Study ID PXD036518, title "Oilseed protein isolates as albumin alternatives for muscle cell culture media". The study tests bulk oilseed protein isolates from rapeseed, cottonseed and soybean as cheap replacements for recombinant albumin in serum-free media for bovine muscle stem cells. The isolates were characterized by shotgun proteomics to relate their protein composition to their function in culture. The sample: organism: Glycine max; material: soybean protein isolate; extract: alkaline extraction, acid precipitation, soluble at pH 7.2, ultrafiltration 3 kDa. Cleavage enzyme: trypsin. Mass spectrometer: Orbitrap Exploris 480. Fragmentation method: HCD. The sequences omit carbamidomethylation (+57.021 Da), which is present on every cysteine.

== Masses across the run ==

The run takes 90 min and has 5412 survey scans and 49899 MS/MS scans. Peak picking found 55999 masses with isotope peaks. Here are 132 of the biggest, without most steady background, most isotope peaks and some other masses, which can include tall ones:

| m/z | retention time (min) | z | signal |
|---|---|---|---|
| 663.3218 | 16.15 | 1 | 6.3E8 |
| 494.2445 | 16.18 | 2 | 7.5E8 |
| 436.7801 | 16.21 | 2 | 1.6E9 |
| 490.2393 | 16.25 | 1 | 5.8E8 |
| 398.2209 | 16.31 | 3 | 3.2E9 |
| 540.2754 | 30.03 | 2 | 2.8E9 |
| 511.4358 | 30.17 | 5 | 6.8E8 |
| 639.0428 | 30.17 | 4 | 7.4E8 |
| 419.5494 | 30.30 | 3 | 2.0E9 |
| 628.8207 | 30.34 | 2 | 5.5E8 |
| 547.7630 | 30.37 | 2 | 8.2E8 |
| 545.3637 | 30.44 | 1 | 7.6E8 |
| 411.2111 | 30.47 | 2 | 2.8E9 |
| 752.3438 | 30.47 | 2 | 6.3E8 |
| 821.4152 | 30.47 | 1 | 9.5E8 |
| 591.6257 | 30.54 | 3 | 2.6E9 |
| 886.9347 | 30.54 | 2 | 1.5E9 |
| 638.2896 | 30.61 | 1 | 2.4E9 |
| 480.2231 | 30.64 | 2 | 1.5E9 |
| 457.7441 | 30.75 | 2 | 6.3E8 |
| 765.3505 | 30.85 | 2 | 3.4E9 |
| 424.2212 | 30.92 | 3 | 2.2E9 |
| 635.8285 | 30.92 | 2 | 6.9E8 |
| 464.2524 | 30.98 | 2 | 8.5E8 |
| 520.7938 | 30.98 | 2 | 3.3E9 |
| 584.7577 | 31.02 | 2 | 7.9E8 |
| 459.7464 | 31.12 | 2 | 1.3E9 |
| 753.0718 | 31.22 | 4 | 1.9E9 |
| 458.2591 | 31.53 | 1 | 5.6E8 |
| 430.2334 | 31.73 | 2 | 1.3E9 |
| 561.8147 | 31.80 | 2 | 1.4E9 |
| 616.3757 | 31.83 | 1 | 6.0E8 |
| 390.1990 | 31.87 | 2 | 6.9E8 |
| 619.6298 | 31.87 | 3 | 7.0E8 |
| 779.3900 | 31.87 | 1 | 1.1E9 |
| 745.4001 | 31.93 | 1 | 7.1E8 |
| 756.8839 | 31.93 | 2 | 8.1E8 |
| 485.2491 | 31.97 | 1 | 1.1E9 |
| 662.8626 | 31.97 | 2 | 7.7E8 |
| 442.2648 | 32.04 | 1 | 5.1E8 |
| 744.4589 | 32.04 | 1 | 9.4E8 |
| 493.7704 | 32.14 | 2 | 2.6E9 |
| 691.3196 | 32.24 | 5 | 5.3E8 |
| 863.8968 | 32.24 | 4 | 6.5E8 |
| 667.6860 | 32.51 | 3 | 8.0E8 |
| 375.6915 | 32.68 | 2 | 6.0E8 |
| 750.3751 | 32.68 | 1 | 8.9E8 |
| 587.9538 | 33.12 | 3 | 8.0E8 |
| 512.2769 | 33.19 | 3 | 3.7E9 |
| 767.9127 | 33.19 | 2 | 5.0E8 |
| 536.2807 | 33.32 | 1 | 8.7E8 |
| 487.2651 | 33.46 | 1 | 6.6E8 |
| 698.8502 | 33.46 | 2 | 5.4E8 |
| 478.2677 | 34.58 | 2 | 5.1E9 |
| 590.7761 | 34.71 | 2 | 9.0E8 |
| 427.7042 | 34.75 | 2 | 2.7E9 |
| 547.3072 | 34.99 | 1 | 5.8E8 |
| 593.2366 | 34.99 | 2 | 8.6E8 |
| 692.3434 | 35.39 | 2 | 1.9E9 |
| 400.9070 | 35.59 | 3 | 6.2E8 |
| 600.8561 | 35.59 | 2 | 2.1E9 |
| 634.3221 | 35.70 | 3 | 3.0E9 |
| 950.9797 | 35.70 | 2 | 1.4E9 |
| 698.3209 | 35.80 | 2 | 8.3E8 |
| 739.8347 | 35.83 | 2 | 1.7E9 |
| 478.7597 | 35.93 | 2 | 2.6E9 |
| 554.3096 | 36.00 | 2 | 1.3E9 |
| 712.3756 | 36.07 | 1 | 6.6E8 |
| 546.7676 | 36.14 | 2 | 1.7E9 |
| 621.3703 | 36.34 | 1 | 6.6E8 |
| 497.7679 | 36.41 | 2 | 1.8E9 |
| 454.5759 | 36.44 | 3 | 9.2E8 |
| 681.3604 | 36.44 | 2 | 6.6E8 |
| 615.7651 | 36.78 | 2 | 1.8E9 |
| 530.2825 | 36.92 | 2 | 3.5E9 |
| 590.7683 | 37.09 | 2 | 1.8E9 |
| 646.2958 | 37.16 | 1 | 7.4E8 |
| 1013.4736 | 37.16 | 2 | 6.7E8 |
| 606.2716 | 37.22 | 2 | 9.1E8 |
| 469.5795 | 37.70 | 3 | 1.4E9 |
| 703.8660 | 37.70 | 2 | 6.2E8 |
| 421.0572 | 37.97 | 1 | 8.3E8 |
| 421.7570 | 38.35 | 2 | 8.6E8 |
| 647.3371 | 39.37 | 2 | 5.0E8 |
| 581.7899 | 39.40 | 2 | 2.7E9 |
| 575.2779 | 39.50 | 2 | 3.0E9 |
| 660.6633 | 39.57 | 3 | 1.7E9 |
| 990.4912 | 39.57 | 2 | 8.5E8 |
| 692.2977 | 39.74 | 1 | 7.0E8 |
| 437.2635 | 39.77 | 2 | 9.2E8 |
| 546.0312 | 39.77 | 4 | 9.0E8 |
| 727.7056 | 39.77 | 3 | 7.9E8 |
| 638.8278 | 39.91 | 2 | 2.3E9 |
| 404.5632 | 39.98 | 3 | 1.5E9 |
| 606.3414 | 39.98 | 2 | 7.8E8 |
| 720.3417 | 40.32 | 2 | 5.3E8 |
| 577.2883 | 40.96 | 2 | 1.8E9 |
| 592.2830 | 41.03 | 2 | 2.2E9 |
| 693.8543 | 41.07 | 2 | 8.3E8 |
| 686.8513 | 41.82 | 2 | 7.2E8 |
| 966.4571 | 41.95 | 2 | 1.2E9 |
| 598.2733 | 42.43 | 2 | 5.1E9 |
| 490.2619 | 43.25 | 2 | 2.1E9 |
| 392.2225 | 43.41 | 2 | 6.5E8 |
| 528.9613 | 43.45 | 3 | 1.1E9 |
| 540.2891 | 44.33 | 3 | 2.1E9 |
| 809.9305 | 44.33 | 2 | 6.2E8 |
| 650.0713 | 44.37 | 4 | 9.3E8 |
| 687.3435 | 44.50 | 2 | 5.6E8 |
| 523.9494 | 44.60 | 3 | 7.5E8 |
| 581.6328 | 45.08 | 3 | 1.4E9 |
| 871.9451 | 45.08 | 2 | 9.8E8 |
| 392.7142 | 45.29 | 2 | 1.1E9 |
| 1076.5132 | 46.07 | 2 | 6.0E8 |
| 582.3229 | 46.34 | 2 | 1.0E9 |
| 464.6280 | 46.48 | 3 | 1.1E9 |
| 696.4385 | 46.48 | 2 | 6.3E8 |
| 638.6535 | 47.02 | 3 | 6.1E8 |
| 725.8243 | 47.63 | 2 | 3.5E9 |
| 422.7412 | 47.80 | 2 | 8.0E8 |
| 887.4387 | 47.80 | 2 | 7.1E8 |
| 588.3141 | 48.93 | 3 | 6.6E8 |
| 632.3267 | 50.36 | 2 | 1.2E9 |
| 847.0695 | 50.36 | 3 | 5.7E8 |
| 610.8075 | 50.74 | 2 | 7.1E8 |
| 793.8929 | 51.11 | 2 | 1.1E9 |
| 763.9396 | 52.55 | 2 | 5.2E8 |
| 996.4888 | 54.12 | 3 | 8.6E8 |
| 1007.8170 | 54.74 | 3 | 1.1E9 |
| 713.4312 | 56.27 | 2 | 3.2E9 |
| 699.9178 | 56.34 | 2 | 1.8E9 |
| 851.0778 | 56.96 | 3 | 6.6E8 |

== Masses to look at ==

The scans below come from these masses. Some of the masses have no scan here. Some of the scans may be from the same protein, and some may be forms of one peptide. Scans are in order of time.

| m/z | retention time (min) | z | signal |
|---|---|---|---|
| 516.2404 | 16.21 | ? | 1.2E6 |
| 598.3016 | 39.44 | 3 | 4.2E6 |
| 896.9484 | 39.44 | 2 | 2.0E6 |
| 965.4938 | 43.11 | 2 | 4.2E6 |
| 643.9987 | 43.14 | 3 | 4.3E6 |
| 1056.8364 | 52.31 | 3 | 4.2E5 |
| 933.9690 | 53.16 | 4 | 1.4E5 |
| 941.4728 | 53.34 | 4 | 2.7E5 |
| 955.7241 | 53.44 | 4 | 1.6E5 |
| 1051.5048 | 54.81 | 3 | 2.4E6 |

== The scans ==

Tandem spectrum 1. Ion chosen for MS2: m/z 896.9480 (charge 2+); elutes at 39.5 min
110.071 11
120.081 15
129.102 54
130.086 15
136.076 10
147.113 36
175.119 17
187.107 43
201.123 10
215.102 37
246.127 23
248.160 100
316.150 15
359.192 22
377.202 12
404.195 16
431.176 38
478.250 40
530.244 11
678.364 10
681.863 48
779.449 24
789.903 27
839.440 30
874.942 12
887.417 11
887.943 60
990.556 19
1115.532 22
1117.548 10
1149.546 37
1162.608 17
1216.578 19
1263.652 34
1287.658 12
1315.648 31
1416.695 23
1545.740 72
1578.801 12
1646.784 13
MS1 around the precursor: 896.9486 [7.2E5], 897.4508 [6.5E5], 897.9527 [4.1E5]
ID: DVTDVTGDRGVTVTETK (0.99)
Assignments: y2 at 248.160, b15 at 1545.740, precursor-H2O++ at 887.943, y1-H2O at 129.102, y13++ at 681.863, a2 at 187.107, y4 at 478.250, b4 at 431.176, b2 at 215.102, y1 at 147.113, y12 at 1263.652, b13 at 1315.648, y16++ at 839.440, y15++ at 789.903, b14 at 1416.695, y3-H2O at 359.192, b11 at 1115.532, b12 at 1216.578, y9 at 990.556, y11 at 1162.608, b3 at 316.150, y1-NH3 at 130.086, b16 at 1646.784, y3 at 377.202, y15 at 1578.801, a13 at 1287.658, b5 at 530.244, VT internal at 201.123, y6 at 678.364

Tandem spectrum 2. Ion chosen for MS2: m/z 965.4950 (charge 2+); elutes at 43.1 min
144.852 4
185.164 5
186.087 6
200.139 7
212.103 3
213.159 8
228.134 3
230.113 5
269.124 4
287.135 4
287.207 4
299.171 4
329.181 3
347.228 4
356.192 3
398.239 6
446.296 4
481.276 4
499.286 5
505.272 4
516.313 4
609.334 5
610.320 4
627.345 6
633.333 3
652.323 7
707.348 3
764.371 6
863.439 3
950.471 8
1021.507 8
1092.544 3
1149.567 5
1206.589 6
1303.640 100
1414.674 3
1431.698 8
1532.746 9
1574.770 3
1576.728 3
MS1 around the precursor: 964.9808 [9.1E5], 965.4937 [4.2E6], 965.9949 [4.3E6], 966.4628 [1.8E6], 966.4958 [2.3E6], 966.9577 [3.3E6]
ID: VLGQTQPGGAASVMQSAATR (0.99)
Assignments: y14 at 1303.640, y16 at 1532.746, y15 at 1431.698, y10 at 1021.507, b2 at 213.159, y9 at 950.471, y14++ at 652.323, y7 at 764.371, b6 at 627.345, y13 at 1206.589, GQ internal at 186.087, b4 at 398.239, b6-H2O at 609.334, a2 at 185.164, QT internal at 230.113, b5 at 499.286, y12 at 1149.567, b5-H2O at 481.276, y5 at 505.272, LGQ internal at 299.171, b6-NH3 at 610.320, GQT internal at 287.135, GQT-H2O internal at 269.124, y11 at 1092.544, y8 at 863.439, y15-H2O++ at 707.348, AASV internal at 329.181, y15-NH3 at 1414.674, y6 at 633.333, PGG internal at 212.103
Probable co-eluting peptide: NLQGENEEEDSGAIVTVK, 2+, precursor 966.46. Ions: b2 at 228.134, y3 at 347.228, b3 at 356.192, y4 at 446.296, y15 at 1576.728

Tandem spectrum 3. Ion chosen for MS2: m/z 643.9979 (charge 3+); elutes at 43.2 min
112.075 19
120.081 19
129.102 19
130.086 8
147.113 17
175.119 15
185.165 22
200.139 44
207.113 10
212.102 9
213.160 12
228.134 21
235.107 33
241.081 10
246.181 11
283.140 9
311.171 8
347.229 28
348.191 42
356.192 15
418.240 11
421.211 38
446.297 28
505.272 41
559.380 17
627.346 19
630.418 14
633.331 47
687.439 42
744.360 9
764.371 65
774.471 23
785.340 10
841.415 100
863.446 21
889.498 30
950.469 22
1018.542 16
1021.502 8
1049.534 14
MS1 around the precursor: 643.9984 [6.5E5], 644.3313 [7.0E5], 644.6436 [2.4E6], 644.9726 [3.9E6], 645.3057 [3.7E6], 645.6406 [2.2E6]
Same neutral mass as scan 2, in a different charge state and at about the same time. Shared peaks include that scan's b2, b6, y5, y6, y7, y8, y9 and y10.
ID: VLGQTQPGGAASVMQSAATR (0.99)
Assignments: y7 at 764.371, y6 at 633.331, y5 at 505.272, y9 at 950.469, a2 at 185.165, y8 at 863.446, b6 at 627.346, y1 at 175.119, b12-H2O at 1049.534, b2 at 213.160, y4 at 418.240, PGG internal at 212.102, QPG internal at 283.140, y10 at 1021.502
Probable co-eluting peptide: NLQGENEEEDSGAIVTVK, 3+, precursor 644.64. Ions: y1 at 147.113, b2 at 228.134, y2 at 246.181, y3 at 347.229, b3 at 356.192, y4 at 446.297, y5 at 559.380, y6 at 630.418, y7 at 687.439, y8 at 774.471, b7 at 785.340, y9 at 889.498, y10 at 1018.542

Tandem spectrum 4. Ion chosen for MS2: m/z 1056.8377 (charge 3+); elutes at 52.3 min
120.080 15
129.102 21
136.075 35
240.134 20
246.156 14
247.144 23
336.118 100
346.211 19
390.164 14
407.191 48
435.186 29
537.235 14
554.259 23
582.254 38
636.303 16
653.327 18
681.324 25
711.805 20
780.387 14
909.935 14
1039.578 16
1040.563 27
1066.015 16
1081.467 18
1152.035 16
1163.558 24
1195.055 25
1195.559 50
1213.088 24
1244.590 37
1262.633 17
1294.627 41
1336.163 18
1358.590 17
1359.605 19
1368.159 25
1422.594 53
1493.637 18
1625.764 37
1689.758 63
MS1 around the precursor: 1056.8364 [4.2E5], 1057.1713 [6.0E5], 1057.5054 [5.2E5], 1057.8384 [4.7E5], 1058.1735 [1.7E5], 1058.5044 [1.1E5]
ID: YGDVFVVSGDLAQKPVAPEDAAMM(ox)QSAEAR (0.50) or YGDVFVVSGDLAQKPVAPEDAAM(ox)MQSAEAR (0.35)
The doubt is over which residue is modified.
Assignments for the first candidate: b3 at 336.118, y16 at 1689.758, y13 at 1422.594, y23++ 13C at 1195.559, a4 at 407.191, b5 at 582.254, y24++ at 1244.590, y16-CH4SO at 1625.764, imm(Y) at 136.075, b4 at 435.186, y23++ at 1195.055, b6 at 681.324, a5 at 554.259, VF internal at 247.144, y13++ at 711.805, VFV internal at 346.211, y13-CH4SO 13C at 1359.605, y14 at 1493.637, y10 at 1081.467, a6 at 653.327, y13-CH4SO at 1358.590, imm(F) at 120.080, y2 at 246.156, b7 at 780.387

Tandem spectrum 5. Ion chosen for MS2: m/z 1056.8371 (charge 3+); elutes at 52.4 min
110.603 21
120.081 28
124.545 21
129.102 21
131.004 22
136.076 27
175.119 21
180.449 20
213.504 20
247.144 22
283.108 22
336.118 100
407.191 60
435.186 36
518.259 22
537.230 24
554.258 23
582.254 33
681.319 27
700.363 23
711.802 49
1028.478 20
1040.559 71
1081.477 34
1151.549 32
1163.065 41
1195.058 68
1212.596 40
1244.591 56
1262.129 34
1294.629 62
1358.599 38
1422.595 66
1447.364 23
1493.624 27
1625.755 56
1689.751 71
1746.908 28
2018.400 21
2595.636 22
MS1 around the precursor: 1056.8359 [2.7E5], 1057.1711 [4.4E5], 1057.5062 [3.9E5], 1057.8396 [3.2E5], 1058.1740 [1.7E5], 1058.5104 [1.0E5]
ID: YGDVFVVSGDLAQKPVAPEDAAMM(ox)QSAEAR (0.50) or YGDVFVVSGDLAQKPVAPEDAAM(ox)MQSAEAR (0.40)
The doubt is over which residue is modified.
Assignments for the first candidate: b3 at 336.118, y16 at 1689.751, y23++ at 1195.058, y13 at 1422.595, a4 at 407.191, y24++ at 1244.591, y16-CH4SO at 1625.755, y13++ at 711.802, y23-CH4SO++ at 1163.065, y24-CH4SO++ at 1212.596, y13-CH4SO at 1358.599, b4 at 435.186, y10 at 1081.477, b5 at 582.254, y22++ at 1151.549, b17 at 1746.908, imm(F) at 120.081, imm(Y) at 136.076, b6 at 681.319, y14 at 1493.624, a5 at 554.258, VF internal at 247.144, y1 at 175.119

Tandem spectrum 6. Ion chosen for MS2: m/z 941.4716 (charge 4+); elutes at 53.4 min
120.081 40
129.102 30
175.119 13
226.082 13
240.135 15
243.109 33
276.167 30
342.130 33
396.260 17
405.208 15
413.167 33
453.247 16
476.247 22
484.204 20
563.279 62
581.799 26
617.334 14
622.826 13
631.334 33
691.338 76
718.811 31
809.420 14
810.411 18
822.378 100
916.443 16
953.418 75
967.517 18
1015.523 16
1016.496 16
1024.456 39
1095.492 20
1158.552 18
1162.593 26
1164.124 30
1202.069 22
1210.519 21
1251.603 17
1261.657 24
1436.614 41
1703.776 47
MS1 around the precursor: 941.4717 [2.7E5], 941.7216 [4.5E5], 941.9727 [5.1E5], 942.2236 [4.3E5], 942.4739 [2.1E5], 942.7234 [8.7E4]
ID: QNPIKYGDVFVVSGDLAQKPVAPEDAAMMQSAETR (0.90)
Assignments: y7 at 822.378, y6 at 691.338, y8 at 953.418, y5 at 563.279, y16 at 1703.776, y13 at 1436.614, imm(F) at 120.081, y9 at 1024.456, APED internal at 413.167, b11++ at 631.334, PED internal at 342.130, b2 at 243.109, y13++ at 718.811, b22++ at 1164.124, y2 at 276.167, b10 at 1162.593, b10++ at 581.799, b11 at 1261.657, y4 at 476.247, y23++ at 1202.069, y11 at 1210.519, PEDAA internal at 484.204, y10 at 1095.492, b15++ at 810.411, y22++ at 1158.552, y24++ at 1251.603, KPVA internal at 396.260, b4 at 453.247, b9 at 1015.523, y3 at 405.208, b11-NH3++ at 622.826, b2-NH3 at 226.082, y1 at 175.119

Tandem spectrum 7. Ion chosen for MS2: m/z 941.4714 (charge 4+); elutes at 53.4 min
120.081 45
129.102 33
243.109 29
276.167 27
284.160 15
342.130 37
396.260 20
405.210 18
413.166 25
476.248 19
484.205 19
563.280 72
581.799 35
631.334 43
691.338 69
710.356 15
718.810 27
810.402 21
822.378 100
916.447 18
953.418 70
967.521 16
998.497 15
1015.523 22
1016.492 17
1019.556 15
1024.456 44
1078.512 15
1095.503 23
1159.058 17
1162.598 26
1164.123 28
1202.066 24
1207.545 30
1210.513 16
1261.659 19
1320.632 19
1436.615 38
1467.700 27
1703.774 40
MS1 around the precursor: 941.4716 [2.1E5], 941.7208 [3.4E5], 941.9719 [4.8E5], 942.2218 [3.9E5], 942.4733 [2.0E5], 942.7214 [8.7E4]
Same precursor as scan 6 and at about the same time. The peaks in common include scan 6's y8, y9, y10, y11, y13, y13++, y16 and y23++.
ID: QNPIKYGDVFVVSGDLAQKPVAPEDAAMMQSAETR (0.90)
Assignments: y7 at 822.378, y5 at 563.280, y8 at 953.418, y6 at 691.338, imm(F) at 120.081, y9 at 1024.456, b11++ at 631.334, y16 at 1703.774, y13 at 1436.615, PED internal at 342.130, b10++ at 581.799, b2 at 243.109, b22++ at 1164.123, y13++ at 718.810, y2 at 276.167, b10 at 1162.598, APED internal at 413.166, y23++ at 1202.066, y10 at 1095.503, b9 at 1015.523, b15++ at 810.402, KPVA internal at 396.260, b11 at 1261.659, y4 at 476.248, PEDAA internal at 484.205, b8 at 916.447, y3 at 405.210, y11 at 1210.513, b9-NH3 at 998.497

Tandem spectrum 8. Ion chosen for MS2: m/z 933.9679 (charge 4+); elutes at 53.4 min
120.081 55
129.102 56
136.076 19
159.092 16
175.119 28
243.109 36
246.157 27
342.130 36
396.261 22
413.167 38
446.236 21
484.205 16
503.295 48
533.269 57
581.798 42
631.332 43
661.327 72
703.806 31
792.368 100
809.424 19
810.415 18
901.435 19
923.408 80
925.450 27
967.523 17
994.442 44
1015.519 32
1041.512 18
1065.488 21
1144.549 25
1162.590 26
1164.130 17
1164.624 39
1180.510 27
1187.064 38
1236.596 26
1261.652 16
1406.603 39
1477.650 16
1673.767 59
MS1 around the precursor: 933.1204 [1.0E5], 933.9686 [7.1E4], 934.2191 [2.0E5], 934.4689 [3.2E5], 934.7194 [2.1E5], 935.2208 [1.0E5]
ID: QNPIKYGDVFVVSGDLAQKPVAPEDAAMMQSAEAR (0.99)
Assignments: y7 at 792.368, y8 at 923.408, y6 at 661.327, y16 at 1673.767, y5 at 533.269, imm(F) at 120.081, y9 at 994.442, b11++ at 631.332, b10++ at 581.798, b22++ 13C at 1164.624, y13 at 1406.603, APED internal at 413.167, y23++ at 1187.064, PED internal at 342.130, b2 at 243.109, b9 at 1015.519, y13++ at 703.806, y1 at 175.119, y11 at 1180.510, y2 at 246.157, y24++ at 1236.596, b10 at 1162.590, KPVA internal at 396.261, y4 at 446.236, y10 at 1065.488, y17++ at 901.435, imm(Y) at 136.076, b15++ at 810.415, b22++ at 1164.130, b11 at 1261.652, PEDAA internal at 484.205, y14 at 1477.650

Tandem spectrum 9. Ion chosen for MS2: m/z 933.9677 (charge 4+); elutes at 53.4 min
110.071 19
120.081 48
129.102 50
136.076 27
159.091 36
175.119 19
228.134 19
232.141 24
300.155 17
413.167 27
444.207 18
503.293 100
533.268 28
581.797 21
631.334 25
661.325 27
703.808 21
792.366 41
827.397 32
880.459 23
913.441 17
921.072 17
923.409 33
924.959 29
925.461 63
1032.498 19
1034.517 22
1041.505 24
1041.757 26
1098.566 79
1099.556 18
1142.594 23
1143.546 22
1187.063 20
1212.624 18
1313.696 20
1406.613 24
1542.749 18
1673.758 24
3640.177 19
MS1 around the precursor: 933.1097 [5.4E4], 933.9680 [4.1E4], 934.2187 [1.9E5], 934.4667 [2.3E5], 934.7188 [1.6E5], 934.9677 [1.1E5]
The same precursor as scan 8 and at about the same time. Shared peaks include that scan's y5, y6, y7, y8, y13, y13++, y16 and y23++.
ID: QNPIKYGDVFVVSGDLAQKPVAPEDAAMMQSAEAR (0.90)
Assignments: imm(F) at 120.081, y7 at 792.366, y8 at 923.409, y5 at 533.268, APED internal at 413.167, imm(Y) at 136.076, y6 at 661.325, b11++ at 631.334, y16 at 1673.758, y13 at 1406.613, y22++ at 1143.546, y13++ at 703.808, b10++ at 581.797, y23++ at 1187.063, y1 at 175.119, DLA internal at 300.155

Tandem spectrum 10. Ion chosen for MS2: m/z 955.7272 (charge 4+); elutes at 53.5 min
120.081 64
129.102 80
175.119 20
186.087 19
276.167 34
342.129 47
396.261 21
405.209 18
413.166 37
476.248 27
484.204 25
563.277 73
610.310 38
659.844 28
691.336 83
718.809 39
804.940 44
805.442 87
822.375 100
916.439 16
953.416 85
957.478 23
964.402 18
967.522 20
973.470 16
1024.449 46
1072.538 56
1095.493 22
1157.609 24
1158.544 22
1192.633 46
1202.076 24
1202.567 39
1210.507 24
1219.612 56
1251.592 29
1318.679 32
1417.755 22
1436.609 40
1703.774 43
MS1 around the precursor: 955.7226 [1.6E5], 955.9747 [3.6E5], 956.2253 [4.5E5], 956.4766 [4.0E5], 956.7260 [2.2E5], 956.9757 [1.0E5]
Against scan 6, this peptide measures about 57.02 Da heavier. Shared peaks include scan 6's y10, y11, y13, y13++, y16, y22++, y23++ and y24++. Shifted by that mass, divided by the ion's charge: scan 6's b9 to 1072.538 (b10 here), b10 to 1219.612 (b11 here), b10++ to 610.310 (b11++ here), b11 to 1318.679 (b12 here), b11++ to 659.844 (b12++ here).
ID: GQNPIKYGDVFVVSGDLAQKPVAPEDAAMMQSAETR (0.90)
Assignments: y7 at 822.375, y8 at 953.416, y6 at 691.336, y5 at 563.277, imm(F) at 120.081, b10 at 1072.538, b11 at 1219.612, PED internal at 342.129, y9 at 1024.449, b23++ at 1192.633, y16 at 1703.774, y13 at 1436.609, y13++ at 718.809, b11-NH3 at 1202.567, b11++ at 610.310, APED internal at 413.166, y2 at 276.167, b12 at 1318.679, y24++ at 1251.592, b12++ at 659.844, y4 at 476.248, PEDAA internal at 484.204, y11 at 1210.507, y23++ at 1202.076, b13 at 1417.755, y22++ at 1158.544, y10 at 1095.493, KPVA internal at 396.261, y1 at 175.119, b2 at 186.087, y3 at 405.209, y17++ at 916.439, b9 at 973.470

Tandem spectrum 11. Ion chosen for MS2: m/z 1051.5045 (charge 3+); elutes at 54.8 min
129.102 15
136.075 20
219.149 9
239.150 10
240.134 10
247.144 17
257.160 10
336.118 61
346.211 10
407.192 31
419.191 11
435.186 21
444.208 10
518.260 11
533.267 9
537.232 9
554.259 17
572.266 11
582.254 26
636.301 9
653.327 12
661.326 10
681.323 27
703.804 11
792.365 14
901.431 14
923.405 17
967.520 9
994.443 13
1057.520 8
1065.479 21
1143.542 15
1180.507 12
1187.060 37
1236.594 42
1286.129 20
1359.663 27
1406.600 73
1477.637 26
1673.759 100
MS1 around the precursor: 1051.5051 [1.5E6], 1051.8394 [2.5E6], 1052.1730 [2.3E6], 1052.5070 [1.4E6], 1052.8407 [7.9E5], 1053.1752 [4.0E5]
Against scan 9, this peptide measures about 580.35 Da lighter. Recurring here: that scan's y6, y7, y8, y13, y13++, y16, y22++ and y23++.
ID: YGDVFVVSGDLAQKPVAPEDAAMMQSAEAR (0.99)
Assignments: y16 at 1673.759, y13 at 1406.600, b3 at 336.118, y24++ at 1236.594, y23++ at 1187.060, a4 at 407.192, b6 at 681.323, y26++ at 1359.663, b5 at 582.254, y14 at 1477.637, b4 at 435.186, y10 at 1065.479, y25++ at 1286.129, imm(Y) at 136.075, a5 at 554.259, VF internal at 247.144, y8 at 923.405, y22++ at 1143.542, y17++ at 901.431, y7 at 792.365, y9 at 994.443, y11 at 1180.507, a6 at 653.327, y13++ at 703.804, GDVF internal at 419.191, VFV internal at 346.211, y6 at 661.326, QK internal at 257.160, y5 at 533.267, VF-CO internal at 219.149, y20++ at 1057.520

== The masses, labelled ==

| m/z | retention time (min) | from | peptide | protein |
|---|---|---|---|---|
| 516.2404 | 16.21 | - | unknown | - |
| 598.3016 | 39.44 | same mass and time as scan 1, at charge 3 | DVTDVTGDRGVTVTETK | PM25 |
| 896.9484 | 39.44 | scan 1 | DVTDVTGDRGVTVTETK | PM25 |
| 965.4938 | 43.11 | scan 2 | VLGQTQPGGAASVMQSAATR | PM25 |
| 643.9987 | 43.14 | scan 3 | VLGQTQPGGAASVMQSAATR | PM25 |
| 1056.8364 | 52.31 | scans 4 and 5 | YGDVFVVSGDLAQKPVAPEDAAMM(ox)QSAEAR (site uncertain) | a variant or close relative of PM25 |
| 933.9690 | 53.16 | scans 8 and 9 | QNPIKYGDVFVVSGDLAQKPVAPEDAAMMQSAEAR | a variant or close relative of PM25 |
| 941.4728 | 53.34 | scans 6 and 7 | QNPIKYGDVFVVSGDLAQKPVAPEDAAMMQSAETR | PM25 |
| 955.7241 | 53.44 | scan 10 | GQNPIKYGDVFVVSGDLAQKPVAPEDAAMMQSAETR | PM25 |
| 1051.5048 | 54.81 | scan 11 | YGDVFVVSGDLAQKPVAPEDAAMMQSAEAR | a variant or close relative of PM25 |

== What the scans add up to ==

- Scans 1, 2, 3, 4, 5, 6, 7, 8, 9, 10 and 11: 6 peptides of Seed maturation protein PM25 (PM25, I1NGG4) or of its close relatives.